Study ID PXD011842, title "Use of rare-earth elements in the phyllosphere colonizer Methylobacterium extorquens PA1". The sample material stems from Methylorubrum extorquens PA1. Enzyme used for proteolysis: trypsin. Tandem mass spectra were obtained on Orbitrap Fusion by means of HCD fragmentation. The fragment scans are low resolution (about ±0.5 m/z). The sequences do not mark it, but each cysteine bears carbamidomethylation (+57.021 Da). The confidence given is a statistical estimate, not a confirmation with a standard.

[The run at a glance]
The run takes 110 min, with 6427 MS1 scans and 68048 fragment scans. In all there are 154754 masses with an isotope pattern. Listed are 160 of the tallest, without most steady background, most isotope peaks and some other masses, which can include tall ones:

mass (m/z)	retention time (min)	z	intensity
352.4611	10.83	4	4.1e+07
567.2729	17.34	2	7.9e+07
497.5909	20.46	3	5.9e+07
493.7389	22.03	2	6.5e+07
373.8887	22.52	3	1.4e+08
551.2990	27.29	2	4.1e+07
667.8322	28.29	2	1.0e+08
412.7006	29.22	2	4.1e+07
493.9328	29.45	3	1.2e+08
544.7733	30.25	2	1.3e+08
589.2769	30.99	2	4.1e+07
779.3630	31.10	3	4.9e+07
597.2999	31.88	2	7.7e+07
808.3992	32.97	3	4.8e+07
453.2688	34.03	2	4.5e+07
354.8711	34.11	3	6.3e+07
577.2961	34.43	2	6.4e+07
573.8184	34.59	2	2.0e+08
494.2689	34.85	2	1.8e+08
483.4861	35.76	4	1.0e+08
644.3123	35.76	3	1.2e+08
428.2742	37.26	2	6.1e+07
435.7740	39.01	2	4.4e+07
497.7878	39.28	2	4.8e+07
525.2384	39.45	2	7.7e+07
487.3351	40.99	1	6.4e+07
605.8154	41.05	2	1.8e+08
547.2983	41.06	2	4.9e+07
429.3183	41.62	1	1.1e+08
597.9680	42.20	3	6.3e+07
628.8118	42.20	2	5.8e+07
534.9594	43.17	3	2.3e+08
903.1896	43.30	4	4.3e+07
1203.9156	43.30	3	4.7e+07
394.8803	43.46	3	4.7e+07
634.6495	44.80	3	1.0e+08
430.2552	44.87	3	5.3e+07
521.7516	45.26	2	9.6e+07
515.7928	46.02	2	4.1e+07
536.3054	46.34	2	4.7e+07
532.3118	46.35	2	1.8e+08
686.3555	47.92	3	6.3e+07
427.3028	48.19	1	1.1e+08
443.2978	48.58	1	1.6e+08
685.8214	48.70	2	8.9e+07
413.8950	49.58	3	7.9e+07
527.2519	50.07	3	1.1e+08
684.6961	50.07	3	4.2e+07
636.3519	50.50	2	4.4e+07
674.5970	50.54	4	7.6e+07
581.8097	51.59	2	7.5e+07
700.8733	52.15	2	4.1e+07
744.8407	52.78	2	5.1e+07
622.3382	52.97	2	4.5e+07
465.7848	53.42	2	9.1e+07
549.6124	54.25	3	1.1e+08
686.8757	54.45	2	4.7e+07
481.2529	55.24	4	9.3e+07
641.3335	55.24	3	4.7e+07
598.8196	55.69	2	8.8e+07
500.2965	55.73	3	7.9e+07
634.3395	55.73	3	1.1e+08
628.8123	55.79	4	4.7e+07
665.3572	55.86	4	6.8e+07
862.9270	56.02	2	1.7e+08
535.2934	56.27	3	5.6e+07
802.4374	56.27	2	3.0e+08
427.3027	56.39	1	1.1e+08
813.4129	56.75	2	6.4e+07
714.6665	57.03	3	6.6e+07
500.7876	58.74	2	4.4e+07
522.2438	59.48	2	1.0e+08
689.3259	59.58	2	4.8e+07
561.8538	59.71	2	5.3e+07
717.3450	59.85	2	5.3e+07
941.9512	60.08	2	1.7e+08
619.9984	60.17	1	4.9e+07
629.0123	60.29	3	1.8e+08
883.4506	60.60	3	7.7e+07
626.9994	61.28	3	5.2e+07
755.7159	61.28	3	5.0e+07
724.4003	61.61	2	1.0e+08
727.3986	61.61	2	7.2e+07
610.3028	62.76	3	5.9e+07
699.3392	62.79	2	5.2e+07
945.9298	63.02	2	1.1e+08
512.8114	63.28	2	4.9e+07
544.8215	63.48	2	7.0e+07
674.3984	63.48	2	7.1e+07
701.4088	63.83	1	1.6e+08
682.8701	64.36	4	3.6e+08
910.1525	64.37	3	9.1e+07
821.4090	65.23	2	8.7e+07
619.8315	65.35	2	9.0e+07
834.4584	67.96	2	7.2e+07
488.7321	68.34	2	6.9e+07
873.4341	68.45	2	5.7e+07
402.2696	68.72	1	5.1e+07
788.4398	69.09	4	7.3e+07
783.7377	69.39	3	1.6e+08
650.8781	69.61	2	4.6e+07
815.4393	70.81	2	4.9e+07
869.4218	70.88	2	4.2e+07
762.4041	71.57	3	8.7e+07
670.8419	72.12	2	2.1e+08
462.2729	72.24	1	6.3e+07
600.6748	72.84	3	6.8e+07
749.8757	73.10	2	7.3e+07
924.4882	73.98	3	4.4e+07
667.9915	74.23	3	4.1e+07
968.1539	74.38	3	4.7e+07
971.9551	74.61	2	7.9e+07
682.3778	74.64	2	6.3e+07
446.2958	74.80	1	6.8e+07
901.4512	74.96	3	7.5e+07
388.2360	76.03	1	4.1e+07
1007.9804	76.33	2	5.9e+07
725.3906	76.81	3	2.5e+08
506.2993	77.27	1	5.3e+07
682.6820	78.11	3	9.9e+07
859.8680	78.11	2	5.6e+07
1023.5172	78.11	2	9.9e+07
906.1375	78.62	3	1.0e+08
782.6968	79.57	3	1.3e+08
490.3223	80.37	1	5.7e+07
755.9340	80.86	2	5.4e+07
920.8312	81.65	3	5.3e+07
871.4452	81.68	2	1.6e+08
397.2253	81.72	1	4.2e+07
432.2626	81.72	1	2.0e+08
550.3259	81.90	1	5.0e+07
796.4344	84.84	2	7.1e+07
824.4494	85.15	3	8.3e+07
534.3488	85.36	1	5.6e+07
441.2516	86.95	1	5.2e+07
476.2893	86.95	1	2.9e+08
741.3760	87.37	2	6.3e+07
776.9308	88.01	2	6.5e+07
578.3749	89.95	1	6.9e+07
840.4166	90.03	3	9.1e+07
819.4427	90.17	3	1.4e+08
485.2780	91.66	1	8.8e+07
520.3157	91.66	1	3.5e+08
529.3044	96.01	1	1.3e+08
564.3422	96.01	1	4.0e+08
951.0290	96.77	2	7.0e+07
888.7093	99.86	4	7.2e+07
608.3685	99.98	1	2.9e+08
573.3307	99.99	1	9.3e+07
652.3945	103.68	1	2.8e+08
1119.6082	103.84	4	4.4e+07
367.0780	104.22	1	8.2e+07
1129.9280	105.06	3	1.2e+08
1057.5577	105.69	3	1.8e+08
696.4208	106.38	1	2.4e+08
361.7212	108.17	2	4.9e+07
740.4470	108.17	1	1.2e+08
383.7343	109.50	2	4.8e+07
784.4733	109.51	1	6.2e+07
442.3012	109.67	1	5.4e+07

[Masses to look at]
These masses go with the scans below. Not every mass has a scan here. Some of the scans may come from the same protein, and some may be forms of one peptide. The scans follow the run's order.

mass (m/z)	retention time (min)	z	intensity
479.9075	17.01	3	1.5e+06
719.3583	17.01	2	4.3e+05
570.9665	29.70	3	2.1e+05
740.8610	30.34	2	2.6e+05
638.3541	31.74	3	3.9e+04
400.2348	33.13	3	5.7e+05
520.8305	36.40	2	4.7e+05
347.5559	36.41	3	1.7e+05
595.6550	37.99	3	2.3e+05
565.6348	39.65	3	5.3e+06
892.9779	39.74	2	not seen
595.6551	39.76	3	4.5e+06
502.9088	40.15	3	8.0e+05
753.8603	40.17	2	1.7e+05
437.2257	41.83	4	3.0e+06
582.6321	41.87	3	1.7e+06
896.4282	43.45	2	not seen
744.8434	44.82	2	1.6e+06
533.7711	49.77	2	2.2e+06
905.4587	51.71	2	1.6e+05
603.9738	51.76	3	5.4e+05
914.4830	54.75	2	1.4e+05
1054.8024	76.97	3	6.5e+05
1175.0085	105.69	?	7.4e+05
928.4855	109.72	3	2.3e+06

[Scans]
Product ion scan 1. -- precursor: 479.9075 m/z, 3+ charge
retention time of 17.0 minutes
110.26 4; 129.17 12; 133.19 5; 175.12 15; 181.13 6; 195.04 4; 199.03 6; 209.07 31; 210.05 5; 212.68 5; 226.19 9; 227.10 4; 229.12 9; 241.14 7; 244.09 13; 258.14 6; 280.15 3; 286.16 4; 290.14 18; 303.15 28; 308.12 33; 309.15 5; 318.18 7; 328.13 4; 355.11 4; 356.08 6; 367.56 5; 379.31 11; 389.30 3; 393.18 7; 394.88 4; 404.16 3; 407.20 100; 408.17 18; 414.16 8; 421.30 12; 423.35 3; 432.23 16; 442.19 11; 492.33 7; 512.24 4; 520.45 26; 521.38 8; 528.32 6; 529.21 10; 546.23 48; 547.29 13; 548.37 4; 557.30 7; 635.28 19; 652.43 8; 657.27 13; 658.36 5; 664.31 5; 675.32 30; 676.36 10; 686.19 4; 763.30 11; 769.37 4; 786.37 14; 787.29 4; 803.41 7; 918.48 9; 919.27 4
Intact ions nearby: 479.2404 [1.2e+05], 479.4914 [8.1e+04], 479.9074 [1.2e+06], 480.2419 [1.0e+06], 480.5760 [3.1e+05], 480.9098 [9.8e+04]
Candidates:
#1 HAVVIDQENEQR (confidence 99%)
Source protein: 2-oxoglutarate dehydrogenase E1 component (BK022_07270, A0A1S1P2J4, Methylorubrum extorquens)
Labelled peaks: y1+ at 175.12, a2+ at 181.13, b2+ at 209.07, a3+ at 280.15, y2-NH3+ at 286.16, b3-H2O+ at 290.14, y2+ at 303.15, b3+ at 308.12, b6++ at 318.18, b4-H2O+ at 389.30, b4+ at 407.20, b4+ M+1 at 408.17, y3-H2O+ at 414.16, y3+ at 432.23, a5+ at 492.33, y4-H2O+ at 528.32, y4-NH3+ at 529.21, y4+ at 546.23, y4+ M+1 at 547.29, b6+ at 635.28, y5-H2O+ at 657.27, y5-H2O+ M+1 at 658.36, y5+ at 675.32, y5+ M+1 at 676.36, b7+ at 763.30, y6+ at 803.41, y7+ at 918.48

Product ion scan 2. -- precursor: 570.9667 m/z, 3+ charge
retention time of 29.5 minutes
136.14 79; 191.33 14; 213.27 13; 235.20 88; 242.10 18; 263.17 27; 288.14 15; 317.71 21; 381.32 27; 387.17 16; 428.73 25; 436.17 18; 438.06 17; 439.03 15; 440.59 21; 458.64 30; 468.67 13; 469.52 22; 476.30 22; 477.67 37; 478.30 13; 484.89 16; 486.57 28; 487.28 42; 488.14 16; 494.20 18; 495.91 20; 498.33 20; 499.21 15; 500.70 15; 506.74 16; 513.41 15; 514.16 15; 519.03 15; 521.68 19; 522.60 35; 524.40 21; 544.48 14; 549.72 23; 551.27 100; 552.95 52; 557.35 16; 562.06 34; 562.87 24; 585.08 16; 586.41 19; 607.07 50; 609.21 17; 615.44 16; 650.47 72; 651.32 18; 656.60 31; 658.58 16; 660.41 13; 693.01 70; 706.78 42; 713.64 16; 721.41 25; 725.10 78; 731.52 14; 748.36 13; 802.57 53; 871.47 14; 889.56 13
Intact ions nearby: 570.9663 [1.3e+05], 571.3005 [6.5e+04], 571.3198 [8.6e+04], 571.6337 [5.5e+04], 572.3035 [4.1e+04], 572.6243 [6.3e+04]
Candidates:
#1 YVGRPASASTAVGLM[Oxidation]SK (confidence 99%)
Source protein: 2-oxoglutarate dehydrogenase E1 component (BK022_07270, A0A1S1P2J4, Methylorubrum extorquens)
Labelled peaks: Y immonium at 136.14, y3++ at 191.33, a2+ at 235.20, b2+ at 263.17, y3+ at 381.32, b4+ at 476.30, y4+ at 494.20, b10++ at 495.91, y5+ at 551.27, y6+ at 650.47, y6+ M+1 at 651.32, y7+ at 721.41, y15++ at 725.10, b7+ at 731.52, b8+ at 802.57, b9+ at 889.56

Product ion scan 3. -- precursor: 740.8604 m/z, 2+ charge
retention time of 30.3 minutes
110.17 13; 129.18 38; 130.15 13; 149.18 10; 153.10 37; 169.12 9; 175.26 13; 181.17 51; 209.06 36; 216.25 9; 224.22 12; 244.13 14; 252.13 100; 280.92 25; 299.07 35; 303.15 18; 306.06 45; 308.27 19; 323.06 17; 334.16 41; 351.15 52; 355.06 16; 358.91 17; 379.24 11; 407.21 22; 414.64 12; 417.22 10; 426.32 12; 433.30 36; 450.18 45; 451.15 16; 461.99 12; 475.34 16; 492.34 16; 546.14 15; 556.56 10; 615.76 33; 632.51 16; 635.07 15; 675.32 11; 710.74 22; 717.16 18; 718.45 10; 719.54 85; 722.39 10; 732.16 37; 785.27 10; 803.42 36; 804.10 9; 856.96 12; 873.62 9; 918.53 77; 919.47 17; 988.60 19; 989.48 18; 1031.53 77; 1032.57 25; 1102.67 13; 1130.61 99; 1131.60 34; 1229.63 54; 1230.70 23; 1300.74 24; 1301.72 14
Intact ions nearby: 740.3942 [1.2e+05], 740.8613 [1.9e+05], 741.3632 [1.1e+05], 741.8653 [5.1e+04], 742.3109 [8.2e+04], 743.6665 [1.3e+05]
Compared with scan 1, this peptide measures about 43.01 Da heavier. Recurring here: that scan's y1+, y2+, y5+, y6+ and y7+. Shifted by that mass: scan 1's b2+ to 252.13, b3+ to 351.15, b4+ to 450.18.
Candidates:
#1 [Carbamyl]-HAVVIDQENEQR (confidence 90%)
Source protein: 2-oxoglutarate dehydrogenase E1 component (BK022_07270, A0A1S1P2J4, Methylorubrum extorquens)
Labelled peaks: H immonium at 110.17, a1+ at 153.10, y1+ at 175.26, b1+ at 181.17, a2+ at 224.22, b2+ at 252.13, y2+ at 303.15, b3+ at 351.15, b4+ at 450.18, b4+ M+1 at 451.15, y10++ at 615.76, y5+ at 675.32, precursor-H2O++ at 732.16, y6+ at 803.42, y7+ at 918.53, y7+ M+1 at 919.47, y8+ at 1031.53, y9+ at 1130.61, y9+ M+1 at 1131.60, y10+ at 1229.63, y10+ M+1 at 1230.70, y11+ at 1300.74, y11+ M+1 at 1301.72

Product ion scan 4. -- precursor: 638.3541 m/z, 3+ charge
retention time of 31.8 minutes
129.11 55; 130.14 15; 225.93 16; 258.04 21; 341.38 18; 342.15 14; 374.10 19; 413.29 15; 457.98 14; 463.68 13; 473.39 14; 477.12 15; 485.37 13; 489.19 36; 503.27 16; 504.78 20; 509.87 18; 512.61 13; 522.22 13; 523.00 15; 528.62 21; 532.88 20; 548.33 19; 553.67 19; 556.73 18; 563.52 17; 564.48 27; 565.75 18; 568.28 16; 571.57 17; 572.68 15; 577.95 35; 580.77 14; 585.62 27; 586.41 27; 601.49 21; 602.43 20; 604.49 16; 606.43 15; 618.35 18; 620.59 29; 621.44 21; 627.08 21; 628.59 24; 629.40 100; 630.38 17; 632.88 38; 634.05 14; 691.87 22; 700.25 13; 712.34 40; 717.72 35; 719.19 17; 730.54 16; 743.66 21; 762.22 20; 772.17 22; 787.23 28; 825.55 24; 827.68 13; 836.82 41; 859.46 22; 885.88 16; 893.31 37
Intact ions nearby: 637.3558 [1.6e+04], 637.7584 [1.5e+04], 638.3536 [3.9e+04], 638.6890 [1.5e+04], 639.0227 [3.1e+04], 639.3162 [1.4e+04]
Candidates:
#1 KLVAQGDLTQEQLDARK (confidence 99%)
Source protein: 2-oxoglutarate dehydrogenase E1 component (BK022_07270, A0A1S1P2J4, Methylorubrum extorquens)
Labelled peaks: y1-H2O+ at 129.11, b3+ at 341.38, y3+ at 374.10, b8++ at 413.29, b9++ at 463.68, y4+ at 489.19, b5-H2O+ at 522.22, y10++ at 601.49, b7+ at 712.34, y6+ at 730.54, b8+ at 825.55, y15++ at 836.82, y7+ at 859.46, y16++ at 893.31

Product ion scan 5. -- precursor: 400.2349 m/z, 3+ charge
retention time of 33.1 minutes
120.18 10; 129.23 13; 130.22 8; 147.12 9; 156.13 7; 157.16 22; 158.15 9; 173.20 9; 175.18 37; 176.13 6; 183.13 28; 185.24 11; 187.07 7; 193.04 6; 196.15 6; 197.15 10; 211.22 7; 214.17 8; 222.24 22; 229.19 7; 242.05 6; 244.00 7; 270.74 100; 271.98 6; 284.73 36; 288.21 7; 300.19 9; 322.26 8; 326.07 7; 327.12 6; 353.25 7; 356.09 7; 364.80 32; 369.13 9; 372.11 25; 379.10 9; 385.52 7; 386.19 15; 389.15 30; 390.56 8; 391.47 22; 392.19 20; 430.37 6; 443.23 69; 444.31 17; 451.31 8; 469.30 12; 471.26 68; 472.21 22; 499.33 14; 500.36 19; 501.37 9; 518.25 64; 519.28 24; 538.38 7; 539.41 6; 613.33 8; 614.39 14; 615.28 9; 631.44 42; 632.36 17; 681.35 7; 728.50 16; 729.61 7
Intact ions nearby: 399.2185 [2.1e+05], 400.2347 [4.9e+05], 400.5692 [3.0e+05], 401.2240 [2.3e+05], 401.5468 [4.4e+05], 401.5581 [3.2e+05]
Candidates:
#1 GRTGVPLETLR (confidence 50%)
#2 GRTGVPIETLR (confidence 50%)
Source protein: 2-oxoglutarate dehydrogenase E1 component (BK022_07270, A0A1S1P2J4, Methylorubrum extorquens)
Labelled peaks (first sequence): y1-H2O+ at 157.16, y1+ at 175.18, b2-H2O+ at 196.15, b2-NH3+ at 197.15, b2+ at 214.17, b6++ at 284.73, y2+ at 288.21, y6++ at 364.80, b4+ at 372.11, y3+ at 389.15, y8++ at 443.23, b5+ at 471.26, b5+ M+1 at 472.21, y4-H2O+ at 500.36, y4+ at 518.25, y4+ M+1 at 519.28, y5+ at 631.44, y5+ M+1 at 632.36, b7+ at 681.35, y6+ at 728.50, y6+ M+1 at 729.61

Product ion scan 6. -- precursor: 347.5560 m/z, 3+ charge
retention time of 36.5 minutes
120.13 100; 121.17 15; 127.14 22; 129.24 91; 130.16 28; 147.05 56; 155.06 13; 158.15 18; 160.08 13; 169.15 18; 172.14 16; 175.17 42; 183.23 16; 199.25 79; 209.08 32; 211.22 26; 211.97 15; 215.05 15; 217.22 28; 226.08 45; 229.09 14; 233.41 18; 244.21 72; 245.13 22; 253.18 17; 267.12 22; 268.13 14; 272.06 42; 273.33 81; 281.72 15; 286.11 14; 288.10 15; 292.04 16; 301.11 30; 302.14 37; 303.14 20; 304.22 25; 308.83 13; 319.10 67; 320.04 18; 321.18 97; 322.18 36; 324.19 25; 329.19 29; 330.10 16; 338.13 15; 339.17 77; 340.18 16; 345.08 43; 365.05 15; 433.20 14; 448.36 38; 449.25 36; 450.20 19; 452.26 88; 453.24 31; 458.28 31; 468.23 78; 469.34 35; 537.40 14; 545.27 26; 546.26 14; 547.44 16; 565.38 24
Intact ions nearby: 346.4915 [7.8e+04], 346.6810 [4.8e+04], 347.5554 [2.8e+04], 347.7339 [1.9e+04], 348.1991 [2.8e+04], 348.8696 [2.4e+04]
Candidates:
#1 KPLILMTPK (confidence 99%)
Source protein: 2-oxoglutarate dehydrogenase E1 component (BK022_07270, A0A1S1P2J4, Methylorubrum extorquens)
Labelled peaks: y1+ at 147.05, b2+ at 226.08, y2+ at 244.21, b3-H2O+ at 321.18, b3+ at 339.17, y3+ at 345.08, b4+ at 452.26, b4+ M+1 at 453.24, b5+ at 565.38

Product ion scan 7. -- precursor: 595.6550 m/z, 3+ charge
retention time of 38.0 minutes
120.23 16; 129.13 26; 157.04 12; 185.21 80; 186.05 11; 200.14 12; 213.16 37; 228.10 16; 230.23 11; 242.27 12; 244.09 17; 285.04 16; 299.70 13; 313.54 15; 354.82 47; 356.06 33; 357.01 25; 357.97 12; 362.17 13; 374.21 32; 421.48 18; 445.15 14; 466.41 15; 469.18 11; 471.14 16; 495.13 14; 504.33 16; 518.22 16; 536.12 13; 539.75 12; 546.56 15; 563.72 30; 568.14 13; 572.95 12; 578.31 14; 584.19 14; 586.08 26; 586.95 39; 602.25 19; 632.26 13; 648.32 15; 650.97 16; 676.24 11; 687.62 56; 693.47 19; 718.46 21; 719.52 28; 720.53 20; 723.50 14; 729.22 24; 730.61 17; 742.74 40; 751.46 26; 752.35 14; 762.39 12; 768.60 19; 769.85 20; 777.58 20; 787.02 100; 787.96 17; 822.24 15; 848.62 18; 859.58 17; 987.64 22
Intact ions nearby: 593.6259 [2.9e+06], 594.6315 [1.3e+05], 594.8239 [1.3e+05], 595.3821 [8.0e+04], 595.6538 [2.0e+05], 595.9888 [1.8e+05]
Relative to scan 4, this peptide measures about 128.10 Da lighter. Shared peaks include scan 4's y3+ and y7+. Moved by the same mass: scan 4's b3+ to 213.16 (b2+ here), b7+ to 584.19 (b6+ here), y6+ to 602.25 (y5+ here).
Candidates:
#1 LVAQGDLTQEQLDARK (confidence 99%)
Source protein: 2-oxoglutarate dehydrogenase E1 component (BK022_07270, A0A1S1P2J4, Methylorubrum extorquens)
Labelled peaks: y1-H2O+ at 129.13, a2+ at 185.21, b2+ at 213.16, y3+ at 374.21, b5+ at 469.18, b6+ at 584.19, y5+ at 602.25, y12++ at 687.62, y13++ at 751.46, y14++ at 787.02, y7+ at 859.58, y8+ at 987.64

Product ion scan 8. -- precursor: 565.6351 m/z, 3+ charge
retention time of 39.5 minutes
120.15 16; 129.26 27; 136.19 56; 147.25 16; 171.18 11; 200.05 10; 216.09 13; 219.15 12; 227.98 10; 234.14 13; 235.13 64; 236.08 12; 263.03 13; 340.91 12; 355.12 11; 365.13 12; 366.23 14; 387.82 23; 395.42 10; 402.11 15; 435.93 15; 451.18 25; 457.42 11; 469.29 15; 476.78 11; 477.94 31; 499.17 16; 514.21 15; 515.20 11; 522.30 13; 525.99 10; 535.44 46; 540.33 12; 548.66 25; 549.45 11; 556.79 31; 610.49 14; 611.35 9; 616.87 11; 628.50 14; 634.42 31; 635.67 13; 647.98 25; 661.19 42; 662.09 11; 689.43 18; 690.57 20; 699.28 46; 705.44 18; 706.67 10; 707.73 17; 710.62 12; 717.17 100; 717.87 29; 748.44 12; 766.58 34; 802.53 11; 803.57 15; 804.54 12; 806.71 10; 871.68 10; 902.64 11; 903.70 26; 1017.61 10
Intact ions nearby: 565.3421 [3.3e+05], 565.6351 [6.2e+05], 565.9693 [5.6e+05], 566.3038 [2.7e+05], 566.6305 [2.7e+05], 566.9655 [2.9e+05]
Relative to scan 2, this peptide measures about 15.99 Da lighter. Shared peaks include that scan's b2+ and b8+. Moved by the same mass, divided by the ion's charge: that scan's y3+ to 365.13, y5+ to 535.44, y6+ to 634.42, y7+ to 705.44, y15++ to 717.17.
Candidates:
#1 YVGRPASASTAVGLMSK (confidence 99%)
Source protein: 2-oxoglutarate dehydrogenase E1 component (BK022_07270, A0A1S1P2J4, Methylorubrum extorquens)
Labelled peaks: Y immonium at 136.19, y1+ at 147.25, y2+ at 234.14, a2+ at 235.13, b2+ at 263.03, y3+ at 365.13, b7++ at 366.23, b8++ at 402.11, y5+ at 535.44, y13++ at 610.49, y6+ at 634.42, y7+ at 705.44, y15++ at 717.17, y16++ at 766.58, b8+ at 802.53

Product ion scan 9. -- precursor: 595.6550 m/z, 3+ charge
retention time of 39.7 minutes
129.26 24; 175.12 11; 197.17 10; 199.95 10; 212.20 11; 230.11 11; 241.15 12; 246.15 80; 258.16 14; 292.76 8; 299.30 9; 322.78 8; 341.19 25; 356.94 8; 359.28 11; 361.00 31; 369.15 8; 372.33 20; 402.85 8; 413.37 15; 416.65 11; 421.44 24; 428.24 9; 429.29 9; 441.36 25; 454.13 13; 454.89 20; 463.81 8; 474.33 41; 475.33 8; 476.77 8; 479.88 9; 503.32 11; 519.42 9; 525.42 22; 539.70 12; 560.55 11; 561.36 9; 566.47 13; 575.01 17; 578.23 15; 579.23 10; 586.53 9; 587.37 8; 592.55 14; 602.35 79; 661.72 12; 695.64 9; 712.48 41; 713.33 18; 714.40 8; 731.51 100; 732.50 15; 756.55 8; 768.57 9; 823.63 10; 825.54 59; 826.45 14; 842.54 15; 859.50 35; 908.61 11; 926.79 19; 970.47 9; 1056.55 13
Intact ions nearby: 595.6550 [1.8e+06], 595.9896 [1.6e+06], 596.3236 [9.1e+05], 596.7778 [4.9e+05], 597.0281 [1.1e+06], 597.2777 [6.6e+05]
Against scan 4, this peptide measures about 128.10 Da lighter. Recurring here: that scan's b7+, b8+, b8++ and b9++. Moved by the same mass: scan 4's y3+ to 246.15 (y2+ here), y6+ to 602.35 (y5+ here), y7+ to 731.51 (y6+ here).
Candidates:
#1 KLVAQGDLTQEQLDAR (confidence 99%)
Source protein: 2-oxoglutarate dehydrogenase E1 component (BK022_07270, A0A1S1P2J4, Methylorubrum extorquens)
Labelled peaks: y1+ at 175.12, y2+ at 246.15, y5-H2O++ at 292.76, b6++ at 299.30, b7++ at 356.94, b8++ at 413.37, b9-H2O++ at 454.89, b9++ at 463.81, y4+ at 474.33, y4+ M+1 at 475.33, b11++ at 592.55, y5+ at 602.35, b7+ at 712.48, b7+ M+1 at 713.33, y6+ at 731.51, y6+ M+1 at 732.50, b8+ at 825.54, b8+ M+1 at 826.45, y7+ at 859.50, b9-H2O+ at 908.61, y9-NH3+ at 1056.55

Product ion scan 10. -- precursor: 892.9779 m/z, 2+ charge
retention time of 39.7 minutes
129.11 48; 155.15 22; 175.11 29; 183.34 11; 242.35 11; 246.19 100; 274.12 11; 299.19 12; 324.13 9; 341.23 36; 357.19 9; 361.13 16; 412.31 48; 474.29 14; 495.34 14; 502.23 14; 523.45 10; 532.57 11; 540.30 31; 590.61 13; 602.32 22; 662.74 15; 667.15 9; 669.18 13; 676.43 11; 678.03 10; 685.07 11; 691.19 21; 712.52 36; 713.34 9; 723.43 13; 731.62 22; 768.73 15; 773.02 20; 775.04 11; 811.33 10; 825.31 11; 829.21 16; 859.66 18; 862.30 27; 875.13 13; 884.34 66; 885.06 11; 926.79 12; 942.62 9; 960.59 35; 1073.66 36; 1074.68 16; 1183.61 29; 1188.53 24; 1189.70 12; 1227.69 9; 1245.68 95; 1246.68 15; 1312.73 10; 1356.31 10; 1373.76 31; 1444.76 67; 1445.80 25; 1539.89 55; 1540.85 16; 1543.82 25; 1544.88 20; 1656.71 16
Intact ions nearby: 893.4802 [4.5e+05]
Same neutral mass as scan 9, at another charge and at about the same time. Recurring here: scan 9's b7+, y1+, y2+, y4+, y5+, y6+ and y7+.
Candidates:
#1 KLVAQGDLTQEQLDAR (confidence 99%)
Source protein: 2-oxoglutarate dehydrogenase E1 component (BK022_07270, A0A1S1P2J4, Methylorubrum extorquens)
Labelled peaks: y1+ at 175.11, b2+ at 242.35, y2+ at 246.19, b3-NH3+ at 324.13, b3+ at 341.23, y3+ at 361.13, b4+ at 412.31, y4+ at 474.29, b5-NH3+ at 523.45, b5+ at 540.30, y5+ at 602.32, b7+ at 712.52, b7+ M+1 at 713.34, y6+ at 731.62, y15++ at 829.21, y7+ at 859.66, precursor-H2O++ at 884.34, b9+ at 926.79, y8+ at 960.59, y9+ at 1073.66, y9+ M+1 at 1074.68, b11+ at 1183.61, y10+ at 1188.53, y10+ M+1 at 1189.70, y11-H2O+ at 1227.69, y11+ at 1245.68, y11+ M+1 at 1246.68, y12+ at 1373.76, y13+ at 1444.76, y13+ M+1 at 1445.80, b14+ at 1539.89, b14+ M+1 at 1540.85, y14+ at 1543.82, y14+ M+1 at 1544.88, y15+ at 1656.71

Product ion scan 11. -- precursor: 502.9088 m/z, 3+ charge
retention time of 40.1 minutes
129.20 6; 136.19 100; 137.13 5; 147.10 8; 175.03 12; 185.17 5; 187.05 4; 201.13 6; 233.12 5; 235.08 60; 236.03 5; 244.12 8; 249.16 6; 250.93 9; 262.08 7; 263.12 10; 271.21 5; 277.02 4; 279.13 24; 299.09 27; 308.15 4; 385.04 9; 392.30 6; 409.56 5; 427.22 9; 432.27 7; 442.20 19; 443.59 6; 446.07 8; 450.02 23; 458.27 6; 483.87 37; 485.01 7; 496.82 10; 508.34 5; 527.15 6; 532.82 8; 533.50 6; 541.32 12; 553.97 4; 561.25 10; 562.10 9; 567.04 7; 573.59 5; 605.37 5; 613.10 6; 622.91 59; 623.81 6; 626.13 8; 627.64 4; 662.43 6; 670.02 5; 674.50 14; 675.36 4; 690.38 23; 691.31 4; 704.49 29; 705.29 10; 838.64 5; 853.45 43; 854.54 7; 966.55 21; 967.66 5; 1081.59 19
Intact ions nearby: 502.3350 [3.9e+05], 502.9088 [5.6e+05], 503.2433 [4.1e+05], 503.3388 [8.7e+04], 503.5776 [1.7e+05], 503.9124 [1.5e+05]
Candidates:
#1 VYYDLYEEREK (confidence 99%)
Source protein: 2-oxoglutarate dehydrogenase E1 component (BK022_07270, A0A1S1P2J4, Methylorubrum extorquens)
Labelled peaks: y1-H2O+ at 129.20, Y immonium at 136.19, y1+ at 147.10, a2+ at 235.08, b2+ at 263.12, y6++ at 427.22, y3+ at 432.27, y7++ at 483.87, b4+ or y8++ at 541.32, y4+ at 561.25, y9++ at 622.91, y5+ at 690.38, y5+ M+1 at 691.31, y10++ at 704.49, y6+ at 853.45, y6+ M+1 at 854.54, y7+ at 966.55, y7+ M+1 at 967.66, y8+ at 1081.59

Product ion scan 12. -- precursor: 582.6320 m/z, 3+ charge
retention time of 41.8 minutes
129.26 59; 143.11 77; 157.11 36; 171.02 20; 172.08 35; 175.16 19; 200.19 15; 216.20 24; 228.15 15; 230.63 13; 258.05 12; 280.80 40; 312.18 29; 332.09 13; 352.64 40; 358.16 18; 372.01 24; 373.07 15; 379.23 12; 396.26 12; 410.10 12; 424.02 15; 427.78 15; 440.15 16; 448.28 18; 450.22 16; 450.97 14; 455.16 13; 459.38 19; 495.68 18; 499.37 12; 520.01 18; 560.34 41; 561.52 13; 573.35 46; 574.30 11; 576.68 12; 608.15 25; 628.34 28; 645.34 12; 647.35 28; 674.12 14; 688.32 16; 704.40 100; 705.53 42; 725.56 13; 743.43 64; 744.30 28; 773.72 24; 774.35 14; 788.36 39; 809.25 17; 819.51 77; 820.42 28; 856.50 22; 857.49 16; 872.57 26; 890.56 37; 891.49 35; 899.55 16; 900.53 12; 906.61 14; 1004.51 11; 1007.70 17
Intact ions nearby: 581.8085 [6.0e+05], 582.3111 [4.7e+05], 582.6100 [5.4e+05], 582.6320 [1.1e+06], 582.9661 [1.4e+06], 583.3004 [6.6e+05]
Candidates:
#1 AVSKIEDIADGSTFHR (confidence 99%)
Source protein: 2-oxoglutarate dehydrogenase E1 component (BK022_07270, A0A1S1P2J4, Methylorubrum extorquens)
Labelled peaks: a2+ at 143.11, y1-H2O+ at 157.11, y1+ at 175.16, y4++ at 280.80, y2+ at 312.18, y6++ at 352.64, y3+ at 459.38, b5+ at 499.37, y4+ at 560.34, y4+ M+1 at 561.52, precursor-H2O+++ at 576.68, b6+ at 628.34, y5+ at 647.35, y6+ at 704.40, y6+ M+1 at 705.53, b7+ at 743.43, b7+ M+1 at 744.30, y14++ at 788.36, y7+ at 819.51, y7+ M+1 at 820.42, b8+ at 856.50, y8+ at 890.56

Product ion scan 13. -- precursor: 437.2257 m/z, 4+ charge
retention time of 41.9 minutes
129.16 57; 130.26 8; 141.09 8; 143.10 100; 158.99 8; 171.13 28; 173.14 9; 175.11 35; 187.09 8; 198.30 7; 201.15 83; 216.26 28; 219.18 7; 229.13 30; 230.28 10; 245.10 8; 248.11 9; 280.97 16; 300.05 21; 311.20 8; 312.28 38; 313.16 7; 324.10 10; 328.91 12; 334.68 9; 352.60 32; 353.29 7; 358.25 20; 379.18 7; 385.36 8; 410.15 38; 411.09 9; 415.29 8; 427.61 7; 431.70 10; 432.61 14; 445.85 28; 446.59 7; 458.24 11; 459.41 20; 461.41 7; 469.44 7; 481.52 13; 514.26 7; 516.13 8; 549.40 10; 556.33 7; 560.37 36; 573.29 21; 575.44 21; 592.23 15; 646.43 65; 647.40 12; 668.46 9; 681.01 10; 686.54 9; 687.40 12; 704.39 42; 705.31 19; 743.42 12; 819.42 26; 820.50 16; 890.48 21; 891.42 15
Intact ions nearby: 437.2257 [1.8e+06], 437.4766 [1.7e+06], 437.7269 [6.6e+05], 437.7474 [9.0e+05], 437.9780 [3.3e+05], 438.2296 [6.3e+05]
Same neutral mass as scan 12, in a different charge state and at about the same time. The peaks in common include that scan's y1+, y2+, y3+, y4+, y5+, y6+, y7+ and y8+.
Candidates:
#1 AVSKIEDIADGSTFHR (confidence 99%)
Source protein: 2-oxoglutarate dehydrogenase E1 component (BK022_07270, A0A1S1P2J4, Methylorubrum extorquens)
Labelled peaks: a2+ at 143.10, b2+ at 171.13, y1+ at 175.11, y2+ at 312.28, a4+ at 358.25, y7++ at 410.15, y8++ at 445.85, y3+ at 459.41, y4+ at 560.37, y5+ at 647.40, y12++ at 681.01, y6-NH3+ at 687.40, y6+ at 704.39, y6+ M+1 at 705.31, b7+ at 743.42, y7+ at 819.42, y7+ M+1 at 820.50, y8+ at 890.48, y8+ M+1 at 891.42

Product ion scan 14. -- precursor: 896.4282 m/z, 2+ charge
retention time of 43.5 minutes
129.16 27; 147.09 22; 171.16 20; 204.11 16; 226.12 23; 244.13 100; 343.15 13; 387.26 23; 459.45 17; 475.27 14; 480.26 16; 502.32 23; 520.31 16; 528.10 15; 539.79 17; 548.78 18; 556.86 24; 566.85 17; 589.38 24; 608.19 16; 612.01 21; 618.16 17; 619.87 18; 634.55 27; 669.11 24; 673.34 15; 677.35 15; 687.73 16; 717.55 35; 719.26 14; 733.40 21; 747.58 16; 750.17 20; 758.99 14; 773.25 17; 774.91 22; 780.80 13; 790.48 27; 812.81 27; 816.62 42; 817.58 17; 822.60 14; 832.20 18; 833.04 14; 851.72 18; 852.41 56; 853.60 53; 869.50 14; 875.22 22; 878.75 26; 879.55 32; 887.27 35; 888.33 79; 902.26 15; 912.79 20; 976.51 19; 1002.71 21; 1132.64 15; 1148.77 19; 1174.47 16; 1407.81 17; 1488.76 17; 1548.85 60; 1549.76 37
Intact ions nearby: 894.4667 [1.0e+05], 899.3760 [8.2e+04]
Candidates:
#1 FRNAEVVWCQEEPK (confidence 99%)
Source protein: 2-oxoglutarate dehydrogenase E1 component (BK022_07270, A0A1S1P2J4, Methylorubrum extorquens)
Labelled peaks: y1-H2O+ at 129.16, y1+ at 147.09, y2+ at 244.13, y4+ at 502.32, b6+ at 717.55, y6+ at 790.48, b7+ at 816.62, b7+ M+1 at 817.58, precursor-H2O++ at 887.27, y7+ at 976.51, b8+ at 1002.71, y9+ at 1174.47, y12+ at 1488.76, b12+ at 1548.85, b12+ M+1 at 1549.76

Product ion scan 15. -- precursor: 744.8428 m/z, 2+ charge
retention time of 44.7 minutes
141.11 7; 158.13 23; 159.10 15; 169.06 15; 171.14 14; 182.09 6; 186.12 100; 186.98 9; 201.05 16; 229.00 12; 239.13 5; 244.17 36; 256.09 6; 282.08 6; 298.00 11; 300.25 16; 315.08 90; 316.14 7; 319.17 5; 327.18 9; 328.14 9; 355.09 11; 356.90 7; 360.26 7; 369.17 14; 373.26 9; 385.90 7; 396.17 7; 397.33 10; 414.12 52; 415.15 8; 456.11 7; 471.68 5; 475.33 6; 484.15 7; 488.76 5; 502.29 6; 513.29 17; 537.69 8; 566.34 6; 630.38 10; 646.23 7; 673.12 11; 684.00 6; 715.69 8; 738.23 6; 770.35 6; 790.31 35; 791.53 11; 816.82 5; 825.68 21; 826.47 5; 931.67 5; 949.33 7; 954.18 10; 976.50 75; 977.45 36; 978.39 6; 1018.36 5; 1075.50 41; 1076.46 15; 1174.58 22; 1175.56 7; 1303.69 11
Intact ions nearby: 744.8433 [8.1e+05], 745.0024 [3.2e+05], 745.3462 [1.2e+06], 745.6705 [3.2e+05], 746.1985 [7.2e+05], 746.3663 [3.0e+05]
Relative to scan 14, the neutral mass is about 303.17 Da lighter. The peaks in common include scan 14's y2+, y4+, y6+, y7+ and y9+. Moved by the same mass: scan 14's b6+ to 414.12 (b4+ here), b7+ to 513.29 (b5+ here).
Candidates:
#1 NAEVVWCQEEPK (confidence 99%)
Source protein: 2-oxoglutarate dehydrogenase E1 component (BK022_07270, A0A1S1P2J4, Methylorubrum extorquens)
Labelled peaks: a2+ at 158.13, W immonium at 159.10, b2-NH3+ at 169.06, b2+ at 186.12, y2+ at 244.17, b3-NH3+ at 298.00, b3+ at 315.08, y3+ at 373.26, b4-H2O+ at 396.17, b4-NH3+ at 397.33, b4+ at 414.12, b4+ M+1 at 415.15, y7++ at 488.76, y4+ at 502.29, b5+ at 513.29, y5+ at 630.38, y6+ at 790.31, y7+ at 976.50, y7+ M+1 at 977.45, y8+ at 1075.50, y8+ M+1 at 1076.46, y9+ at 1174.58, y9+ M+1 at 1175.56, y10+ at 1303.69

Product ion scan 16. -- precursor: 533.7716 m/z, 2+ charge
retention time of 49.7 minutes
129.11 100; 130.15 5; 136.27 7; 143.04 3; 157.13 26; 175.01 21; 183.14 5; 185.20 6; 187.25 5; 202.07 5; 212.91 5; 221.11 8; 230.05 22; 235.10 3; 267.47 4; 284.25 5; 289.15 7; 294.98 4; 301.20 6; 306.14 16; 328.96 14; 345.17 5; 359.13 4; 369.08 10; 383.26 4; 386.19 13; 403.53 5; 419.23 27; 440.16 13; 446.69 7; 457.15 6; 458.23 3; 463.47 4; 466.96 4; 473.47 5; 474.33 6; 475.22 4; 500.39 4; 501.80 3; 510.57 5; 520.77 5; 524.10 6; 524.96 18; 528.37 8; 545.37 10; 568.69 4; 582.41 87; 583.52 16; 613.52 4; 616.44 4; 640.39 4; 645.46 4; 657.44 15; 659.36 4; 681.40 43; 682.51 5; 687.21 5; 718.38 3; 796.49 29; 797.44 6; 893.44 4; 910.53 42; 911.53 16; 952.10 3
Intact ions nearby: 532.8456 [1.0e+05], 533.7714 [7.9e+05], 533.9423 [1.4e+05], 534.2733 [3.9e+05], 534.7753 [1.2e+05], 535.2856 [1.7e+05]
Candidates:
#1 GVNDVYLMR (confidence 99%)
Source protein: 2-oxoglutarate dehydrogenase E1 component (BK022_07270, A0A1S1P2J4, Methylorubrum extorquens)
Labelled peaks: a2+ at 129.11, b2+ at 157.13, y1+ at 175.01, y2-NH3+ at 289.15, y2+ at 306.14, b4-NH3+ at 369.08, b4+ at 386.19, y3+ at 419.23, precursor-H2O++ at 524.96, y4+ at 582.41, y4+ M+1 at 583.52, y5+ at 681.40, y5+ M+1 at 682.51, y6+ at 796.49, y6+ M+1 at 797.44, y7-NH3+ at 893.44, y7+ at 910.53, y7+ M+1 at 911.53

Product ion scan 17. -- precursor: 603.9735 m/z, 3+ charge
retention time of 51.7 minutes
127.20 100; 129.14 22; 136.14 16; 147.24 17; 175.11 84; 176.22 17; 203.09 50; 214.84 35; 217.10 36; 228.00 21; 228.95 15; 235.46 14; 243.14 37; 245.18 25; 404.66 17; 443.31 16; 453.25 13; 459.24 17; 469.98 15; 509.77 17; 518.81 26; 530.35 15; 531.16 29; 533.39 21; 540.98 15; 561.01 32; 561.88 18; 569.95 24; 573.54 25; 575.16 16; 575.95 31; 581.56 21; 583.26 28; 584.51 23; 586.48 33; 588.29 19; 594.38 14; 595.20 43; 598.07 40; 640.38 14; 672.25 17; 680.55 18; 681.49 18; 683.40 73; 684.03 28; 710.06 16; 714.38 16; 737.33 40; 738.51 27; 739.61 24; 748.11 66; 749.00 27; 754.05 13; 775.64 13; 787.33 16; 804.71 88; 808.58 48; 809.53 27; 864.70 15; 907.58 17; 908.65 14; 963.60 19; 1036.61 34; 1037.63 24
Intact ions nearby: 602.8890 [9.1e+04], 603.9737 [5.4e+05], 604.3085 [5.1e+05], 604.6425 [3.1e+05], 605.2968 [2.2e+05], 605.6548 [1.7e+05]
Candidates:
#1 AMLESELEVAGGYKANK (confidence 99%)
Source protein: 2-oxoglutarate dehydrogenase E1 component (BK022_07270, A0A1S1P2J4, Methylorubrum extorquens)
Labelled peaks: y1-H2O+ at 129.14, Y immonium at 136.14, y1+ at 147.24, a2+ at 175.11, b2+ at 203.09, y2-H2O+ at 243.14, y8++ at 404.66, y4-NH3+ or b8-H2O++ at 443.31, y10++ at 518.81, b12++ at 594.38, precursor-H2O+++ at 598.07, y6+ at 680.55, y13++ at 683.40, y7+ at 737.33, y14++ at 748.11, b15++ at 775.64, y15++ at 804.71, y8+ at 808.58, y8+ M+1 at 809.53, y9+ at 907.58, y10+ at 1036.61, y10+ M+1 at 1037.63

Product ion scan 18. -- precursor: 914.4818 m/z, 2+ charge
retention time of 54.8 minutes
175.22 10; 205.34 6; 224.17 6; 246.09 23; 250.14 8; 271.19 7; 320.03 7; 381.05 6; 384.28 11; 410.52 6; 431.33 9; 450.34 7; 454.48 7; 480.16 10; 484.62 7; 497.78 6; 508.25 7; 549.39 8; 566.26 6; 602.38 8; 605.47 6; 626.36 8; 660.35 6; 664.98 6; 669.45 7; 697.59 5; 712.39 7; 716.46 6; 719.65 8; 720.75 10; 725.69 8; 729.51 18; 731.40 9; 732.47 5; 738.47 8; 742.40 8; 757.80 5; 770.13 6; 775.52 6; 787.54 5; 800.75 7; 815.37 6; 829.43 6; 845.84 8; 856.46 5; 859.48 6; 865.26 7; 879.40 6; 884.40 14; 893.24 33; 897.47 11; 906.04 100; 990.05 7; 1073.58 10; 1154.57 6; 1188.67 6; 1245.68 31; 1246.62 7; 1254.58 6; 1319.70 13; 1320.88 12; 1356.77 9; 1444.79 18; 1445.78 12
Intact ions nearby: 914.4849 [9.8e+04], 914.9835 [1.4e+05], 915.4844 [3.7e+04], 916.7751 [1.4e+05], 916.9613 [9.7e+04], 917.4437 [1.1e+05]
Compared with scan 9, the neutral mass is about 43.01 Da heavier. Shared peaks include that scan's y1+, y2+, y5+, y6+ and y7+.
Candidates:
#1 K[Carbamyl]LVAQGDLTQEQLDAR (confidence 55%)
#2 [Carbamyl]-KLVAQGDLTQEQLDAR (confidence 20%)
Source protein: 2-oxoglutarate dehydrogenase E1 component (BK022_07270, A0A1S1P2J4, Methylorubrum extorquens), if the peptide is right
Labelled peaks (first sequence): y1+ at 175.22, y2+ at 246.09, b3+ at 384.28, b5-NH3+ at 566.26, y5+ at 602.38, y6+ at 731.40, y6+ M+1 at 732.47, b7-NH3+ at 738.47, y7+ at 859.48, y9+ at 1073.58, y10+ at 1188.67, y11+ at 1245.68, y11+ M+1 at 1246.62, y12-NH3+ at 1356.77, y13+ at 1444.79, y13+ M+1 at 1445.78

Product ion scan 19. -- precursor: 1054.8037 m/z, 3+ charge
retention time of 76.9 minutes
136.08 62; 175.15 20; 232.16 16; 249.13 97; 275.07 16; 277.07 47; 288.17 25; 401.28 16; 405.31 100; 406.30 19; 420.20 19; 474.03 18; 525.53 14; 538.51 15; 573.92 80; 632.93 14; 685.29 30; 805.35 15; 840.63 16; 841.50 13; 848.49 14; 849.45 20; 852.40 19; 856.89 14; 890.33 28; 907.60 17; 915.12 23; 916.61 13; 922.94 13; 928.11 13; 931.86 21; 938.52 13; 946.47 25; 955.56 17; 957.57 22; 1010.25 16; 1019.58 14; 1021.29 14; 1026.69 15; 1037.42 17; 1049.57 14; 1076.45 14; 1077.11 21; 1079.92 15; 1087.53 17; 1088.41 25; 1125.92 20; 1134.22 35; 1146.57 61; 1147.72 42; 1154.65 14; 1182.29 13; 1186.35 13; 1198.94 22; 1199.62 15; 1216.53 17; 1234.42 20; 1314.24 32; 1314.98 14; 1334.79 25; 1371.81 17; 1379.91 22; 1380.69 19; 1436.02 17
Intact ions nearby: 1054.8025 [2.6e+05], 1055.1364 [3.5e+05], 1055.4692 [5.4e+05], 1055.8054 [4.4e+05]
Candidates:
#1 YLQMCAEDNMQVANCSTPSNYFHILR (confidence 99%)
Source protein: 2-oxoglutarate dehydrogenase E1 component (BK022_07270, A0A1S1P2J4, Methylorubrum extorquens)
Labelled peaks: Y immonium at 136.08, y1+ at 175.15, a2+ at 249.13, b2+ at 277.07, y2+ at 288.17, y3+ at 401.28, b3+ at 405.31, b3+ M+1 at 406.30, y8++ at 525.53, y4+ at 538.51, y9++ at 573.92, y5+ at 685.29, y13++ at 805.35, y14++ at 840.63, y6+ at 848.49, y15++ at 890.33, b15++ at 915.12, y17++ at 1019.58, y8+ at 1049.57, y18++ at 1076.45, y19++ at 1134.22, y9+ at 1146.57, y9+ M+1 at 1147.72, y20++ at 1198.94, y21++ at 1234.42, y22++ at 1314.24, y11+ at 1334.79, y23++ at 1379.91

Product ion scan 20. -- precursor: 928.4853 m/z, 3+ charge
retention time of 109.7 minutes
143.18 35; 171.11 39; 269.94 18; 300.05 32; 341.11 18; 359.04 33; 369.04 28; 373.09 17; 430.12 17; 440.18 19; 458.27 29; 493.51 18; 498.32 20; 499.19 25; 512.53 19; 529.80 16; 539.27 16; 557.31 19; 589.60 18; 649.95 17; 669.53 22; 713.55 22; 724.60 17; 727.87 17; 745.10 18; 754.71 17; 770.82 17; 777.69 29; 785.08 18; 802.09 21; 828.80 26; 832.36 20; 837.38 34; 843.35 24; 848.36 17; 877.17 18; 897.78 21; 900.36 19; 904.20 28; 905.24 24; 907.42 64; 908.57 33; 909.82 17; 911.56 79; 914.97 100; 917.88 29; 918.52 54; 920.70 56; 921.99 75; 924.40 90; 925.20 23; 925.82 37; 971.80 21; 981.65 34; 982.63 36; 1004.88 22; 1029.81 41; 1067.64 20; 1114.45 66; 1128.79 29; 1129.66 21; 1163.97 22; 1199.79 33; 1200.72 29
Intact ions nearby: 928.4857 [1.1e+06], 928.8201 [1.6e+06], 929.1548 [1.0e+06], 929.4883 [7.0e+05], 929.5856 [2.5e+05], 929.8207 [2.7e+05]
Candidates:
#1 AVETGVGIDWATAEALAFGSLLIEGHR (confidence 99%)
Source protein: 2-oxoglutarate dehydrogenase E1 component (BK022_07270, A0A1S1P2J4, Methylorubrum extorquens)
Labelled peaks: a2+ at 143.18, b2+ at 171.11, b3+ at 300.05, y3+ at 369.04, b5-H2O+ at 440.18, b5+ at 458.27, y4+ at 498.32, b6-H2O+ at 539.27, b6+ at 557.31, y6+ at 724.60, b17++ or y24+++ at 828.80, y7+ at 837.38, y16++ at 843.35, y8+ at 924.40, y18++ at 971.80, y9+ at 981.65, y21++ at 1114.45, y10+ at 1128.79, y10+ M+1 at 1129.66, y22++ at 1163.97, y11+ at 1199.79

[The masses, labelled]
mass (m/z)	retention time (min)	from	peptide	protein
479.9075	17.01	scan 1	HAVVIDQENEQR	2-oxoglutarate dehydrogenase E1 component (A0A1S1P2J4)
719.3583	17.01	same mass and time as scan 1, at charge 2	HAVVIDQENEQR	2-oxoglutarate dehydrogenase E1 component (A0A1S1P2J4)
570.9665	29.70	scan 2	YVGRPASASTAVGLM[Oxidation]SK	2-oxoglutarate dehydrogenase E1 component (A0A1S1P2J4)
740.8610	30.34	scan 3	[Carbamyl]-HAVVIDQENEQR	2-oxoglutarate dehydrogenase E1 component (A0A1S1P2J4)
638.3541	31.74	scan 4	KLVAQGDLTQEQLDARK	2-oxoglutarate dehydrogenase E1 component (A0A1S1P2J4)
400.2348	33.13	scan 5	GRTGVPLETLR (I or L uncertain)	2-oxoglutarate dehydrogenase E1 component (A0A1S1P2J4)
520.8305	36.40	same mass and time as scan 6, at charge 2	KPLILMTPK	2-oxoglutarate dehydrogenase E1 component (A0A1S1P2J4)
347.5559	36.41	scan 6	KPLILMTPK	2-oxoglutarate dehydrogenase E1 component (A0A1S1P2J4)
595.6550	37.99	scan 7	LVAQGDLTQEQLDARK	2-oxoglutarate dehydrogenase E1 component (A0A1S1P2J4)
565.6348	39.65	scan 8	YVGRPASASTAVGLMSK	2-oxoglutarate dehydrogenase E1 component (A0A1S1P2J4)
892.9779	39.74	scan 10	KLVAQGDLTQEQLDAR	2-oxoglutarate dehydrogenase E1 component (A0A1S1P2J4)
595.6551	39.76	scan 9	KLVAQGDLTQEQLDAR	2-oxoglutarate dehydrogenase E1 component (A0A1S1P2J4)
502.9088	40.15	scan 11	VYYDLYEEREK	2-oxoglutarate dehydrogenase E1 component (A0A1S1P2J4)
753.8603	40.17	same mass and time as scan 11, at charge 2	VYYDLYEEREK	2-oxoglutarate dehydrogenase E1 component (A0A1S1P2J4)
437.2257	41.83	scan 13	AVSKIEDIADGSTFHR	2-oxoglutarate dehydrogenase E1 component (A0A1S1P2J4)
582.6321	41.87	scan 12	AVSKIEDIADGSTFHR	2-oxoglutarate dehydrogenase E1 component (A0A1S1P2J4)
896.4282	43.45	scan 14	FRNAEVVWCQEEPK	2-oxoglutarate dehydrogenase E1 component (A0A1S1P2J4)
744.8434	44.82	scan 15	NAEVVWCQEEPK	2-oxoglutarate dehydrogenase E1 component (A0A1S1P2J4)
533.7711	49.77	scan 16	GVNDVYLMR	2-oxoglutarate dehydrogenase E1 component (A0A1S1P2J4)
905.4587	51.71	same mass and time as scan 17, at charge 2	AMLESELEVAGGYKANK	2-oxoglutarate dehydrogenase E1 component (A0A1S1P2J4)
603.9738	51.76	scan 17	AMLESELEVAGGYKANK	2-oxoglutarate dehydrogenase E1 component (A0A1S1P2J4)
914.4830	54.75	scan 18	K[Carbamyl]LVAQGDLTQEQLDAR (uncertain)	2-oxoglutarate dehydrogenase E1 component (A0A1S1P2J4), if the peptide is right
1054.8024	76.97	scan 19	YLQMCAEDNMQVANCSTPSNYFHILR	2-oxoglutarate dehydrogenase E1 component (A0A1S1P2J4)
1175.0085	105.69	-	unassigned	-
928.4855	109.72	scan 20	AVETGVGIDWATAEALAFGSLLIEGHR	2-oxoglutarate dehydrogenase E1 component (A0A1S1P2J4)

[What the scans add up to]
- Scans 1, 2, 3, 4, 5, 6, 7, 8, 9, 10, 11, 12, 13, 14, 15, 16, 17, 19 and 20: 15 peptides of 2-oxoglutarate dehydrogenase E1 component (BK022_07270, A0A1S1P2J4, Methylorubrum extorquens). These scans cover residues 536-552, 557-573, 597-607, 636-662, 679-690, 789-814, 823-831, 839-854, 885-895, 897-905, 924-937 and 965-981 of its 996 residues. Scan 18 may belong here too.